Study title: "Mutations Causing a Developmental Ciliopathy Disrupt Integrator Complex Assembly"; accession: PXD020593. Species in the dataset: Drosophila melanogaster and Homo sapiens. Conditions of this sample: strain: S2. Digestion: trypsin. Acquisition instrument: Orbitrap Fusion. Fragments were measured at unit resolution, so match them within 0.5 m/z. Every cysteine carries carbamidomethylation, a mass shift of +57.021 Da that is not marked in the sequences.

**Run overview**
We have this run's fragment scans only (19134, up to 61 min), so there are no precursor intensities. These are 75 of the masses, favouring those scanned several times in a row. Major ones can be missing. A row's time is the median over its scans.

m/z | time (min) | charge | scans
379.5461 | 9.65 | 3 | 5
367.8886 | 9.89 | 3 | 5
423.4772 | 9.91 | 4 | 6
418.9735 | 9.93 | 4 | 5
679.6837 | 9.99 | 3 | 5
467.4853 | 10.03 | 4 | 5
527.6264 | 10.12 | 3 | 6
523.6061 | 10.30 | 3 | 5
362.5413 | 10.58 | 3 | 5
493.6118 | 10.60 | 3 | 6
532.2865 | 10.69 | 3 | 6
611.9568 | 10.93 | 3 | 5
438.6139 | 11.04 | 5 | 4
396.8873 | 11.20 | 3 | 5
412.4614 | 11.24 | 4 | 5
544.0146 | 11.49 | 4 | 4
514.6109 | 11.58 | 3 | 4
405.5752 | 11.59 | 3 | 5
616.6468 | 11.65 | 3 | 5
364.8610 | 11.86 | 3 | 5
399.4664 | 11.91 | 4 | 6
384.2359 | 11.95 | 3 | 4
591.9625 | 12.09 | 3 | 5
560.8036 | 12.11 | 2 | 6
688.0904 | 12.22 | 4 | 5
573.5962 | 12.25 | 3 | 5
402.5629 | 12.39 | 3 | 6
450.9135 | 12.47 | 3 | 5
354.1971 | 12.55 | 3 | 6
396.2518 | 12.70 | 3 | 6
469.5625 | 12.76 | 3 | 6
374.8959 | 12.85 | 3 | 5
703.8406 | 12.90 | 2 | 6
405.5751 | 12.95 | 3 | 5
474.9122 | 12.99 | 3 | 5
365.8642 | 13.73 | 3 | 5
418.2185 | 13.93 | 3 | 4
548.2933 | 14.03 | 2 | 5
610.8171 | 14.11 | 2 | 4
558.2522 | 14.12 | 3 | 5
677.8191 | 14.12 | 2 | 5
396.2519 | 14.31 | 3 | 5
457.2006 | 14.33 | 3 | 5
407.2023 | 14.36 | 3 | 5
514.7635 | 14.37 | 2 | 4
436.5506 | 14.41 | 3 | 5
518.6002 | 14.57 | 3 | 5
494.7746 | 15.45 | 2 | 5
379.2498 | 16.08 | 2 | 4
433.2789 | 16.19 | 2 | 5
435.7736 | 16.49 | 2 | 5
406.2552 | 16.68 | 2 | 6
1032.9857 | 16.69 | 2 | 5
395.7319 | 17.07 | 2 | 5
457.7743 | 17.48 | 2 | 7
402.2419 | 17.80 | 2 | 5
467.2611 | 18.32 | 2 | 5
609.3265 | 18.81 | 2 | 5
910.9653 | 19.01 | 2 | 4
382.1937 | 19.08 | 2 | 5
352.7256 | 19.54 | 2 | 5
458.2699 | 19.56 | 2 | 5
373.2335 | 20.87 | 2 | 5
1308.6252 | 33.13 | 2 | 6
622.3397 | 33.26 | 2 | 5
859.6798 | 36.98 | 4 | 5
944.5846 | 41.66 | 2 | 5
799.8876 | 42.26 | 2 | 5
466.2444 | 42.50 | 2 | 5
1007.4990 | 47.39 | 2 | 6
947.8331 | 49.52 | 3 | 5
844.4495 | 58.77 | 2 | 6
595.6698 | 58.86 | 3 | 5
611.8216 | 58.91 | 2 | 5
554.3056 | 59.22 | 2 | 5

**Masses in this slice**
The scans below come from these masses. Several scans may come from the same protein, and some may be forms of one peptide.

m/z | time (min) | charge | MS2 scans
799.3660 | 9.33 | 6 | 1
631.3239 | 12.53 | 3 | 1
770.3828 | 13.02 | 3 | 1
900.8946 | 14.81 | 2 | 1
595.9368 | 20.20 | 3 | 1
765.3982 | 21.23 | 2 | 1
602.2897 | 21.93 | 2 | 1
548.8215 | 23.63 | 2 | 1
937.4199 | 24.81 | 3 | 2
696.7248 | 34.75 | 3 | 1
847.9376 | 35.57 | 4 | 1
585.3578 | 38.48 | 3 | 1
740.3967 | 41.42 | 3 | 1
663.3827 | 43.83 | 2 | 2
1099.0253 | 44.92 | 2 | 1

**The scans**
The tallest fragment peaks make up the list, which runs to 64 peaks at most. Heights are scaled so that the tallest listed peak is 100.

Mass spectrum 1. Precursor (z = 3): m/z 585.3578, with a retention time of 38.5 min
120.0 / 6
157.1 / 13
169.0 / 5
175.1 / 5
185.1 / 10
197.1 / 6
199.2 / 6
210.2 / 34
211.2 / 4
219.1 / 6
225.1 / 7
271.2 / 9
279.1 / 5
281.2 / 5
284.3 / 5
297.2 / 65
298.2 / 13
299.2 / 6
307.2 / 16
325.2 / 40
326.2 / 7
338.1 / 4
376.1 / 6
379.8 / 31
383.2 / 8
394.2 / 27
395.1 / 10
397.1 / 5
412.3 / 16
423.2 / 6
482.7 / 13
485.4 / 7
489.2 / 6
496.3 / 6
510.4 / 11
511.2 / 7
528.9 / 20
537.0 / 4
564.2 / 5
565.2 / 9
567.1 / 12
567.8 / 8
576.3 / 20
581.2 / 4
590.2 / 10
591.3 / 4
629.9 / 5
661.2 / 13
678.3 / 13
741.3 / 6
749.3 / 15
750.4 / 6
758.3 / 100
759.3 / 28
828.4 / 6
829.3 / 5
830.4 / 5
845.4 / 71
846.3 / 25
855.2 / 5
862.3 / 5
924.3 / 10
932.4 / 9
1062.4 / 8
Ion assignments: 175.1 = y1 +R | 338.1 = y2 +Y | 219.1 = y3²⁺ +V | 565.2 = y4 +Q | 678.3 = y5 +L | 749.3 = y6 +A | 862.3 = y7 +L | 1062.4 = y9 +AE | 581.2 = y10²⁺ +V | 629.9 = y11²⁺ +P | 185.1 = b2 +AL | 284.3 = b3 +V | 383.2 = b4 +V | 297.2 = b6²⁺ +LP | 661.2 = y5-NH3 | 845.4 = y7-NH3 | 157.1 = a2 or y1-H2O | 750.4 = y6 M+1 | 846.3 = y7-NH3 M+1
Matches:
1. ALVVLPVAELALQVYR | high

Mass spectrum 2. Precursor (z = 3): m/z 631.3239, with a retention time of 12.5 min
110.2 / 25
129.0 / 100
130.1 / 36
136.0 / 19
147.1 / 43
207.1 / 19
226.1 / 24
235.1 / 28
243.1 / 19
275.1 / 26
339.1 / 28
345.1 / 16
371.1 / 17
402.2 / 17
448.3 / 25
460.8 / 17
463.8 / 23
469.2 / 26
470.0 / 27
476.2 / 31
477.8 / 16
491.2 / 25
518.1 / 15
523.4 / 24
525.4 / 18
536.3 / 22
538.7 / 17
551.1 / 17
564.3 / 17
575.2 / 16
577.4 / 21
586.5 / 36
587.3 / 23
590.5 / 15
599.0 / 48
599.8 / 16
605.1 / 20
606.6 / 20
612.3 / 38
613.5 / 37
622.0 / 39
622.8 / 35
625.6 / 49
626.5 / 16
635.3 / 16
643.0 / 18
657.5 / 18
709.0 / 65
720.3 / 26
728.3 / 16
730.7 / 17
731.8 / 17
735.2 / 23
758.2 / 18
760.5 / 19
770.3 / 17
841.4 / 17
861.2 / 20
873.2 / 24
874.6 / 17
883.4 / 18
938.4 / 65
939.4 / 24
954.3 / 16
Ion assignments: 147.1 = y1 +K | 345.1 = y3 +PT | 402.2 = y4 +G | 612.3 = y6 +PL | 770.3 = y8 +SA | 841.4 = y9 +A | 938.4 = y10 +P | 470.0 = y10²⁺ | 586.5 = y12²⁺ +PH | 709.0 = y14²⁺ +PF | 339.1 = b3 +NSH | 476.2 = b4 +H | 720.3 = b6 +PF | 477.8 = b8²⁺ +PH | 129.0 = y1-H2O | 625.6 = prec-H2O³⁺ | 939.4 = y10 M+1
Matches:
1. NSHHPFPHPASAPLGPTK | high

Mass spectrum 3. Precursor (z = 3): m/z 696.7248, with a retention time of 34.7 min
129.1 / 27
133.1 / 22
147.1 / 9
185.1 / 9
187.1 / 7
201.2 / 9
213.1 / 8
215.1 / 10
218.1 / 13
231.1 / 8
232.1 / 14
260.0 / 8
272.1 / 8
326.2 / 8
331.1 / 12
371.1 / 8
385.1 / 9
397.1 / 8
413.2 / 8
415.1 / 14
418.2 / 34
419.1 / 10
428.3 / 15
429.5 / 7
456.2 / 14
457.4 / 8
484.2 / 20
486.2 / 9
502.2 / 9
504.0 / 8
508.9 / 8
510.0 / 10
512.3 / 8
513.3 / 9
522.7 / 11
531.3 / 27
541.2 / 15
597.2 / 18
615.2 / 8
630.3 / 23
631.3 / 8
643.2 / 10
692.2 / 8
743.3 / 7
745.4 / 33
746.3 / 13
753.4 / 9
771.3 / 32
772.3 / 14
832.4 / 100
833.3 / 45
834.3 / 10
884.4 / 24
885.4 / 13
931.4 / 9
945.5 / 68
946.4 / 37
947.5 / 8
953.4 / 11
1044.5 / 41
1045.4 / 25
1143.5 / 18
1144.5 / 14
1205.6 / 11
Ion assignments: 147.1 = y1 +K | 218.1 = y2 +A | 331.1 = y3 +I | 418.2 = y4 +S | 531.3 = y5 +I | 630.3 = y6 +V | 745.4 = y7 +D | 832.4 = y8 +S | 945.5 = y9 +L | 541.2 = b5 | 771.3 = b7 +TE | 884.4 = b8 +I | 1143.5 = b10 +CV | 753.4 = b7-H2O | 743.3 = a7 | 513.3 = y5-H2O or a5 | 522.7 = b9²⁺ or y10²⁺ | 1044.5 = b9 or y10 | 419.1 = y4 M+1 | 631.3 = y6 M+1 | 746.3 = y7 M+1 | 772.3 = b7 M+1 | 833.3 = y8 M+1 | 885.4 = b8 M+1 | 946.4 = y9 M+1 | 1144.5 = b10 M+1
Matches:
1. LKDALTEICVLSDVISIAK | high

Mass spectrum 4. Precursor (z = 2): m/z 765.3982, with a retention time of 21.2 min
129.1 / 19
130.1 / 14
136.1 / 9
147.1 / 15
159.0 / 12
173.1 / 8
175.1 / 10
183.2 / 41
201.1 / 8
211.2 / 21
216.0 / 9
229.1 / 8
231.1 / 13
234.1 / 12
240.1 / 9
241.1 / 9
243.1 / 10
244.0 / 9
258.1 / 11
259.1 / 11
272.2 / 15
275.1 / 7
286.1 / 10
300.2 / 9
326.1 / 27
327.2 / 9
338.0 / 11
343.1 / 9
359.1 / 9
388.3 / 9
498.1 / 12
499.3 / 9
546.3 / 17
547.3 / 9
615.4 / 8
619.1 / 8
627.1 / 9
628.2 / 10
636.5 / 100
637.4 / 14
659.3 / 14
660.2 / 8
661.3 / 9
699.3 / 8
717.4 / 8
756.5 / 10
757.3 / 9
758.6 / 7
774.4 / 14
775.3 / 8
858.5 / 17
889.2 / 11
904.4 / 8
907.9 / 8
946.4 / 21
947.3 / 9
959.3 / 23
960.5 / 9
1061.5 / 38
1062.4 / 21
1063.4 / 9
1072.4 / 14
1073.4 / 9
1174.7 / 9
Ion assignments: 175.1 = y1 +R | 359.1 = y3 +LA | 661.3 = y6 +QSS | 774.4 = y7 +L | 959.3 = y9 +AN | 1072.4 = y10 +I | 201.1 = b2 +AE | 229.1 = y2-NH3 | 173.1 = a2 | 756.5 = prec-H2O²⁺ | 775.3 = y7 M+1 | 960.5 = y9 M+1 | 1073.4 = y10 M+1
Matches:
1. AEQEIANLQSSLAR | medium

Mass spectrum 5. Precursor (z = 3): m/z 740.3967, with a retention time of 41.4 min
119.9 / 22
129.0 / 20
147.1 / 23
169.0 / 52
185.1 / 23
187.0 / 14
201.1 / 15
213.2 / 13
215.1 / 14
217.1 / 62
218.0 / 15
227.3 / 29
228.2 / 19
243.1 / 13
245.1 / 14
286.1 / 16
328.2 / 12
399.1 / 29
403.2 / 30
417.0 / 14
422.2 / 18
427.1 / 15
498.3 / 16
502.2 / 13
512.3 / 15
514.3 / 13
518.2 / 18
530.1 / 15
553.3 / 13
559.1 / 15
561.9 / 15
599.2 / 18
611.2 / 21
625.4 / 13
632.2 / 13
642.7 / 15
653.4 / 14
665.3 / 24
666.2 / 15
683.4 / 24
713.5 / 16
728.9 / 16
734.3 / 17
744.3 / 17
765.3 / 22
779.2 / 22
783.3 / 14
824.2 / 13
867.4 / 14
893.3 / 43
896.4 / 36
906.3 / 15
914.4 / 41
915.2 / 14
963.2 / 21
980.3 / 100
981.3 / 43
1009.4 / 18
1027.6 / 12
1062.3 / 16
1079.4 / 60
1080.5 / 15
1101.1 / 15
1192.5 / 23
Ion assignments: 147.1 = y1 +K | 403.2 = y4 +NAA | 518.2 = y5 +D | 665.3 = y6 +F | 779.2 = y7 +N | 893.3 = y8 +N | 980.3 = y9 +S | 1079.4 = y10 +V | 1192.5 = y11 +L | 653.4 = y12²⁺ +L | 245.1 = b2 +LM | 417.0 = b4 +TA | 530.1 = b5 +L | 744.3 = b7 +VD | 914.4 = b9 +VA | 1027.6 = b10 +L | 514.3 = b10²⁺ | 129.0 = y1-H2O | 201.1 = y2-NH3 | 399.1 = b4-H2O | 896.4 = b9-H2O | 561.9 = b11-H2O²⁺ | 217.1 = a2 | 502.2 = a5 | 611.2 = b6-H2O or b12-H2O²⁺ | 119.9 = imm(F) | 981.3 = y9 M+1 | 1080.5 = y10 M+1
Matches:
1. LMTALVDVALLVSNNFDNAAK | high

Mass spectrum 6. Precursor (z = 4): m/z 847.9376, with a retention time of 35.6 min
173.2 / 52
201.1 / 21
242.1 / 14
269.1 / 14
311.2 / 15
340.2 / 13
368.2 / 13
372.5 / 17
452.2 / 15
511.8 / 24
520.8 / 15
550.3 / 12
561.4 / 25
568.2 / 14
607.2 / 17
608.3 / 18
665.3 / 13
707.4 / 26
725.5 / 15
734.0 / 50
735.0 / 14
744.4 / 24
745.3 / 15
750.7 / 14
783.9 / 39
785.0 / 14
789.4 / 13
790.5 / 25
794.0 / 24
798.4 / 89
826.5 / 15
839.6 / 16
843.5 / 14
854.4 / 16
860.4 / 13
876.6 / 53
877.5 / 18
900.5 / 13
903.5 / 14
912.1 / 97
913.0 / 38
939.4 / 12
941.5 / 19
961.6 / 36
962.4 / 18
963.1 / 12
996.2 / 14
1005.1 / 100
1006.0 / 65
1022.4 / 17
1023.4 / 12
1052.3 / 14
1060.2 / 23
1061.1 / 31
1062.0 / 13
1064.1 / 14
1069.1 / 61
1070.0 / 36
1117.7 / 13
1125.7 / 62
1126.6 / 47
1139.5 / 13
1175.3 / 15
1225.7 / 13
Ion assignments: 550.3 = y5 | 607.2 = y6 +G | 744.4 = y7 +H | 900.5 = y9 +GV | 734.0 = y14²⁺ | 790.5 = y15²⁺ +L | 876.6 = y17²⁺ +TA | 912.1 = y18²⁺ +A | 961.6 = y19²⁺ +V | 1005.1 = y20²⁺ +S | 1069.1 = y21²⁺ +Q | 1125.7 = y22²⁺ +L | 1175.3 = y23²⁺ +V | 1225.7 = y24²⁺ +T | 860.4 = y25³⁺ +Q | 201.1 = b2 +TV | 568.2 = b6 | 939.4 = b9 +NEQ | 1139.5 = b11 +TV | 452.2 = b5-NH3 | 173.2 = a2 | 665.3 = b7-NH3 or y13²⁺ | 783.9 = y23³⁺ or b15²⁺ | 745.3 = y7 M+1
Matches:
1. TVGPNVNEQTVLQSVATALHMLNAGVHGQSSTK | high

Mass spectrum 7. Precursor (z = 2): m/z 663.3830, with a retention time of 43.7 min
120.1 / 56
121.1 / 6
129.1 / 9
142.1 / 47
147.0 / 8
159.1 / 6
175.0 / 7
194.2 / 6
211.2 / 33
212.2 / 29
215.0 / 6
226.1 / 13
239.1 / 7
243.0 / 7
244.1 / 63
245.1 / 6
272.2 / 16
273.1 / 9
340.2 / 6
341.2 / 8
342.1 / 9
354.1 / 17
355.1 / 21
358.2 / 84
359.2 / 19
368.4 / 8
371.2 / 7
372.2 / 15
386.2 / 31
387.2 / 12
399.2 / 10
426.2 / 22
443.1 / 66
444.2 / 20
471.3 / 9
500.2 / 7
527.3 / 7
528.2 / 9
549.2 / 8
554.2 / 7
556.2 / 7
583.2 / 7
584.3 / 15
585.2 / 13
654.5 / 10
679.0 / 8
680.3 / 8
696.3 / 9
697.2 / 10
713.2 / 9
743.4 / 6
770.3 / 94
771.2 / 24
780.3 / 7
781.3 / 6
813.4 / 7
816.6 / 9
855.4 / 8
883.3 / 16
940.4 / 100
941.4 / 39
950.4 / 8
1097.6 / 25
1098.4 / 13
Ion assignments: 147.0 = y1 +K | 583.2 = y5 | 371.2 = y7²⁺ +SA | 855.4 = y8 +N | 211.2 = b2 +IP | 358.2 = b3 +F | 471.3 = b4 +I | 743.4 = b7 +NSA | 129.1 = y1-H2O | 342.1 = y3-NH3 | 1097.6 = y10-H2O | 549.2 = y10-H2O²⁺ | 340.2 = b3-H2O | 950.4 = b9-NH3 or y9-H2O | 120.1 = imm(F) | 1098.4 = y10-H2O M+1
Matches:
1. IPFINSAHSLVK | high

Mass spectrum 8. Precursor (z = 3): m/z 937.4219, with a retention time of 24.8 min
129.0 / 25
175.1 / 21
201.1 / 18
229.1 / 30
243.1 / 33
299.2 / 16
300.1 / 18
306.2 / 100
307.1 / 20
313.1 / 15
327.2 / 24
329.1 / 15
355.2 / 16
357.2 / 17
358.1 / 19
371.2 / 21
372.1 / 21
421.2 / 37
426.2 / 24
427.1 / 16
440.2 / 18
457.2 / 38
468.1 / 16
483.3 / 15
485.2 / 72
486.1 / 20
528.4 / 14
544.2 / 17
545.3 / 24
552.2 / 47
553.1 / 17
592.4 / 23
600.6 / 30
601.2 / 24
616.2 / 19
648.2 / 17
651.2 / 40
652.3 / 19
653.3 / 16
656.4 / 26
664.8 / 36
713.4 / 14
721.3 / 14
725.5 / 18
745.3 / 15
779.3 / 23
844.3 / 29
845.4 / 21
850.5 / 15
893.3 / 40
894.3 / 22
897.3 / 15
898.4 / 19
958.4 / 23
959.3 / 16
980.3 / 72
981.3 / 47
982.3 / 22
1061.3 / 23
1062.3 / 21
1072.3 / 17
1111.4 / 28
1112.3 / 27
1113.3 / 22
Ion assignments: 175.1 = y1 +R | 306.2 = y2 +M | 421.2 = y3 +D | 552.2 = y4 +M | 651.2 = y5 +V | 779.3 = y6 +Q | 893.3 = y7 +N | 980.3 = y8 +S | 1111.4 = y9 +M | 243.1 = b2 +KN | 358.1 = b3 +D | 457.2 = b4 +V | 229.1 = b4²⁺ | 544.2 = b5 +S | 745.3 = b7 +NS | 844.3 = b8 +V | 958.4 = b9 +N | 664.8 = b12²⁺ +NQQ | 721.3 = b13²⁺ +I | 850.5 = b15²⁺ +EE | 553.1 = y4 M+1 | 652.3 = y5 M+1 | 894.3 = y7 M+1 | 981.3 = y8 M+1
Matches:
1. KNDVSNSVNNQQIEEMSNQVMDMR | high

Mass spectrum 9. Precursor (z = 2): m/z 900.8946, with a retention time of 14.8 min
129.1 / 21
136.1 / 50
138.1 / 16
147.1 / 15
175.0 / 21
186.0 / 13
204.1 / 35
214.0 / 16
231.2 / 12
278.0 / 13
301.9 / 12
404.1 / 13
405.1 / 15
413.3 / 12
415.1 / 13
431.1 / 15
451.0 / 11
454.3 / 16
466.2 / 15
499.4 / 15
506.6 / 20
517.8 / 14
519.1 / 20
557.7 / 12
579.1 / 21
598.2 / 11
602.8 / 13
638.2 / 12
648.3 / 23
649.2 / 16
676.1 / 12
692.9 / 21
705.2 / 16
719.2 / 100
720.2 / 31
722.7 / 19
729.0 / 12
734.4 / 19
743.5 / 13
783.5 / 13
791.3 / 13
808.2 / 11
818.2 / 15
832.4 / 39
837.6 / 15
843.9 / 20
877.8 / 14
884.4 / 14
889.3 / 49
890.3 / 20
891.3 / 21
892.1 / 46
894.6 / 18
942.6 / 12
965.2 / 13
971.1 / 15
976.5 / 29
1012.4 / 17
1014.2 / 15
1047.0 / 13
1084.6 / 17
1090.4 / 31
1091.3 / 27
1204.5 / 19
Ion assignments: 175.0 = y1 +R | 404.1 = y3 +QT | 519.1 = y4 +D | 648.3 = y5 +E | 719.2 = y6 +A | 832.4 = y7 +I | 889.3 = y8 +G | 976.5 = y9 +S | 1090.4 = y10 +N | 1204.5 = y11 +N | 602.8 = y11²⁺ | 579.1 = b5-H2O | 808.2 = b7-NH3 | 892.1 = prec-H2O²⁺ | 136.1 = imm(Y) | 720.2 = y6 M+1 | 890.3 = y8 M+1 | 1091.3 = y10 M+1
Matches:
1. MSYNTNNSGIAEDQTR | high

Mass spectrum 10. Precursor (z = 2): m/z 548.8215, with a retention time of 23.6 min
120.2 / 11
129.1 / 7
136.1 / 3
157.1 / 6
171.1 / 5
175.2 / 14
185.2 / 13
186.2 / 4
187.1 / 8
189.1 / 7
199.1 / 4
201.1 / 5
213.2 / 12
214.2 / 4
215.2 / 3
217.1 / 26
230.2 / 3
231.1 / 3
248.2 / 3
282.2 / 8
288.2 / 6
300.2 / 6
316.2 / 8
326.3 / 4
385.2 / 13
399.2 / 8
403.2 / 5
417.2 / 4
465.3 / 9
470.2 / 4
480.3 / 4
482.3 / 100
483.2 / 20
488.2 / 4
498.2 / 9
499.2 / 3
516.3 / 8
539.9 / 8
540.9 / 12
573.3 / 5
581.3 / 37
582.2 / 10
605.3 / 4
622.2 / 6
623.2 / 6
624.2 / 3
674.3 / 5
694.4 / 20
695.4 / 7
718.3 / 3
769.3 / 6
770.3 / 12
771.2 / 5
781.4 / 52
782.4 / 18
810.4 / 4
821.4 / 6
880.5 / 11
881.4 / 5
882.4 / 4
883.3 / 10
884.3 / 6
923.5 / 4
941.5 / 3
Ion assignments: 175.2 = y1 +R | 385.2 = y3 +PI | 482.3 = y4 +P | 581.3 = y5 +V | 694.4 = y6 +L | 781.4 = y7 +S | 880.5 = y8 +V | 217.1 = b2 +TD | 316.2 = b3 +V | 403.2 = b4 +S | 516.3 = b5 +L | 157.1 = y1-H2O | 465.3 = y4-NH3 | 199.1 = b2-H2O | 189.1 = a2 | 488.2 = a5 | 498.2 = b5-H2O or y9²⁺ | 539.9 = prec-H2O²⁺ | 483.2 = y4 M+1 | 582.2 = y5 M+1 | 695.4 = y6 M+1 | 782.4 = y7 M+1 | 881.4 = y8 M+1
Matches:
1. TDVSLVPPIR | high

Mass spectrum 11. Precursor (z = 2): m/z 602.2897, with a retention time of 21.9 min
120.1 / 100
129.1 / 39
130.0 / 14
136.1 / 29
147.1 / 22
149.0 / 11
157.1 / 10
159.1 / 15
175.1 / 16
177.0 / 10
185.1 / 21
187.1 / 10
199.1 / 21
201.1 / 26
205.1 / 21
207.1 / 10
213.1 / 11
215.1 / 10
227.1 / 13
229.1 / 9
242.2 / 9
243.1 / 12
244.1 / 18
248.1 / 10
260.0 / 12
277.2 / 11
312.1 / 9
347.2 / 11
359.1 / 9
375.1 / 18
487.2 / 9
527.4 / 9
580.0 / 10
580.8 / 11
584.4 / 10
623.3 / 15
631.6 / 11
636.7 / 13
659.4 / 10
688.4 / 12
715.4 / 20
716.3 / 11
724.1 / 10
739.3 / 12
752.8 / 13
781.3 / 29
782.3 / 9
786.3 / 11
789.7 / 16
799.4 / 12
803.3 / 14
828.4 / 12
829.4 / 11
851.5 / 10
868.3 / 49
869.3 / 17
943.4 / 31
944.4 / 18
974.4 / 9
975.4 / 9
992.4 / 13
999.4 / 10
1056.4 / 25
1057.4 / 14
Ion assignments: 147.1 = y1 +K | 248.1 = y2 +T | 347.2 = y3 +V | 623.3 = y5 +FE | 312.1 = y5²⁺ | 781.3 = y7 +GT | 868.3 = y8 +S | 999.4 = y9 +M | 1056.4 = y10 +G | 205.1 = b2 +FG | 129.1 = y1-H2O | 177.0 = a2 | 782.3 = y7 M+1 | 869.3 = y8 M+1
Matches:
1. FGMSGTFEVTK | high

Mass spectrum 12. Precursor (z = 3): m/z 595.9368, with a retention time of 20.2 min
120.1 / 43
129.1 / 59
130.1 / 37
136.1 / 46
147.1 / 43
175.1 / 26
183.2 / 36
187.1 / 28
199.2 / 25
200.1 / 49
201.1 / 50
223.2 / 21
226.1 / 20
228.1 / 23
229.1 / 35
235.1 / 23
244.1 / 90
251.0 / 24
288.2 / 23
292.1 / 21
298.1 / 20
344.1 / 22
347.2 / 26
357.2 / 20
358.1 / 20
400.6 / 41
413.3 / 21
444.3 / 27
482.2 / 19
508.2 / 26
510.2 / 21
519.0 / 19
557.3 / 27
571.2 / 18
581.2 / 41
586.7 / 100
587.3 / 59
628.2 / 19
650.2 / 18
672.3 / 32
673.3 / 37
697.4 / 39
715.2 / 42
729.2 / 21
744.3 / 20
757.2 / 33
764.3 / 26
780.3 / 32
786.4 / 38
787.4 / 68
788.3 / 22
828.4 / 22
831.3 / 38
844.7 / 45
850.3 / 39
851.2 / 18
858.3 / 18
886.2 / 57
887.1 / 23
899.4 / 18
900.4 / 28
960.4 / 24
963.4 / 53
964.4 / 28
Ion assignments: 147.1 = y1 +K | 244.1 = y2 +P | 357.2 = y3 +L | 444.3 = y4 +S | 557.3 = y5 +I | 672.3 = y6 +D | 787.4 = y7 +D | 900.4 = y8 +L | 519.0 = y14³⁺ | 858.3 = y15²⁺ +C | 571.2 = b5 | 628.2 = b6 +G | 757.2 = b7 +E | 886.2 = b8 +E | 715.2 = b13²⁺ | 129.1 = y1-H2O | 226.1 = y2-H2O | 729.2 = a7 | 788.3 = y7 M+1 | 887.1 = b8 M+1
Matches:
1. ACHDSGEELDDISLPK | high

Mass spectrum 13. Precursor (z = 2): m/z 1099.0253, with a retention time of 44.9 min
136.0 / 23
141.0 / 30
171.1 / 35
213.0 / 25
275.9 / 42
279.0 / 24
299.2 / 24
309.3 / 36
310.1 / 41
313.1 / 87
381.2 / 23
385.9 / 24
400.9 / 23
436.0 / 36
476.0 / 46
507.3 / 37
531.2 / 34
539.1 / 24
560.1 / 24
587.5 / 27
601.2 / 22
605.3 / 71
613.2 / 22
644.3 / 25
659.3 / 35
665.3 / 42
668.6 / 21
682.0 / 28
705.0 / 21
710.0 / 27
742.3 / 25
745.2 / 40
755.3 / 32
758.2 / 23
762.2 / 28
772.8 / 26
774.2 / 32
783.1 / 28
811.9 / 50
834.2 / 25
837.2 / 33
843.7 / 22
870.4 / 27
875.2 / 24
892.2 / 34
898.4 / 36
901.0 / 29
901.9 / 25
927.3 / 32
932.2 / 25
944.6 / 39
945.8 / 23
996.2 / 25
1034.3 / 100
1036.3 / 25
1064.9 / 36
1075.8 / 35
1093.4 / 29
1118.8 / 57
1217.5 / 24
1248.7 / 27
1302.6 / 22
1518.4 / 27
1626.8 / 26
Ion assignments: nothing assigned
Matches: not identified

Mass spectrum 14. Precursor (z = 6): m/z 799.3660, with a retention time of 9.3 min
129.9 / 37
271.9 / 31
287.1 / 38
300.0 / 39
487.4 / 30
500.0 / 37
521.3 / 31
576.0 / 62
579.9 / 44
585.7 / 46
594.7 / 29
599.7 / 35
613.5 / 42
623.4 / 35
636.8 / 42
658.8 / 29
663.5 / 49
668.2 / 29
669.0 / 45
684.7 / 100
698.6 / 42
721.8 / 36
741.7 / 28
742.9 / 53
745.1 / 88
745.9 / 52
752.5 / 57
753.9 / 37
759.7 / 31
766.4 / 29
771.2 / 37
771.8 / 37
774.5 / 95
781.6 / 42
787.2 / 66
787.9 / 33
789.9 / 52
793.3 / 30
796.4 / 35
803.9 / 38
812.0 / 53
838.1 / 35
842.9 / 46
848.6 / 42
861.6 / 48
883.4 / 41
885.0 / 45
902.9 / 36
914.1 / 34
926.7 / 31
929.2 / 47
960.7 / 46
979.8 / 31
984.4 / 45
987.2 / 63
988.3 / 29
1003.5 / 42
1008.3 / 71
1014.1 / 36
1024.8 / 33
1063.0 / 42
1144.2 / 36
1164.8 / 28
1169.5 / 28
Ion assignments: nothing assigned
Matches: no reliable match

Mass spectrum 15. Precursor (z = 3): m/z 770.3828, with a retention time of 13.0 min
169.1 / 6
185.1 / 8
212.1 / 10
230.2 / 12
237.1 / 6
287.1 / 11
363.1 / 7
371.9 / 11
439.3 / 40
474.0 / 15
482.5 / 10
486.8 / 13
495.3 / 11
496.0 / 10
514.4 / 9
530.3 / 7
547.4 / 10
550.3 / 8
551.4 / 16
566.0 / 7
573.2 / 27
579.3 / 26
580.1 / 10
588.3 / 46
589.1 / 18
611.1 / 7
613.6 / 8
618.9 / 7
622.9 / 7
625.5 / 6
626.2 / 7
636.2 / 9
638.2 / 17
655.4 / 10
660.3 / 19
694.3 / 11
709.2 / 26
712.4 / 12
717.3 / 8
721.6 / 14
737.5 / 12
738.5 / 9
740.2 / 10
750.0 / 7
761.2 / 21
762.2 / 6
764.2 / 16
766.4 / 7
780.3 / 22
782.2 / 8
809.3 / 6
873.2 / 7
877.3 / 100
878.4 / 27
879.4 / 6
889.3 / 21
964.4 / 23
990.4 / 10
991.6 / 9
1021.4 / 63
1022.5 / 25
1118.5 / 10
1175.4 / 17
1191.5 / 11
Ion assignments: 638.2 = y6 | 709.2 = y7 +A | 780.3 = y8 +A | 877.3 = y9 +P | 439.3 = y9²⁺ | 964.4 = y10 +S | 1021.4 = y11 +G | 1191.5 = y13 +GL | 573.2 = b5 | 287.1 = b5²⁺ | 761.2 = b7 +ST | 889.3 = b8 +Q | 990.4 = b9 +T | 1118.5 = b10 +Q | 1175.4 = b11 +G | 588.3 = b11²⁺ | 717.3 = b14²⁺ +LGS | 579.3 = b11-H2O²⁺ | 660.3 = b6 or y14²⁺ | 762.2 = b7 M+1 | 878.4 = y9 M+1 | 1022.5 = y11 M+1
Matches:
1. RSETVSTQTQGLGSPAASSSTTR | high

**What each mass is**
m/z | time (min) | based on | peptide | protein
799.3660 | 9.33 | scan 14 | not assigned | -
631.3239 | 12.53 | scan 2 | NSHHPFPHPASAPLGPTK | MED17
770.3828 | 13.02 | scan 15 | RSETVSTQTQGLGSPAASSSTTR | LD09503p (Q95RV6)
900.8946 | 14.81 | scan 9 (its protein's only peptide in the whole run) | MSYNTNNSGIAEDQTR | CrebB (rests on one peptide)
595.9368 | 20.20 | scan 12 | ACHDSGEELDDISLPK | MBD-like
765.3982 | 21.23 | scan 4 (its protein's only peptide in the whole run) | AEQEIANLQSSLAR (uncertain) | LD07988p (Q9VXN3), if the peptide is right (rests on one peptide)
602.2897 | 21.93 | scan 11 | FGMSGTFEVTK | MED17
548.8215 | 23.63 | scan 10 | TDVSLVPPIR | MBD-like
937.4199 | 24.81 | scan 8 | KNDVSNSVNNQQIEEMSNQVMDMR | Eb1-RA
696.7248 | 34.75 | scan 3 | LKDALTEICVLSDVISIAK | MED17
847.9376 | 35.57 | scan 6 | TVGPNVNEQTVLQSVATALHMLNAGVHGQSSTK | MBD-like
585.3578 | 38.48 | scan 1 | ALVVLPVAELALQVYR | Dbp73D
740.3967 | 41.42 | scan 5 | LMTALVDVALLVSNNFDNAAK | SA1
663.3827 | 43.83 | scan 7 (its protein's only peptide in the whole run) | IPFINSAHSLVK | Idgf4 (rests on one peptide)
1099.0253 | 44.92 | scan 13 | not assigned | -

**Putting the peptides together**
- Scans 2, 3 and 11: 3 peptides of Mediator of RNA polymerase II transcription subunit 17 (MED17, Q9VEC1). These scans cover residues 89-107, 199-209 and 378-395 of its 642 residues.
- Scans 6, 10 and 12: 3 peptides of Methyl-CpG binding domain protein-like, isoform C (MBD-like, A0A0B4KGZ0). These scans cover residues 183-192, 241-256 and 260-292 of its 340 residues.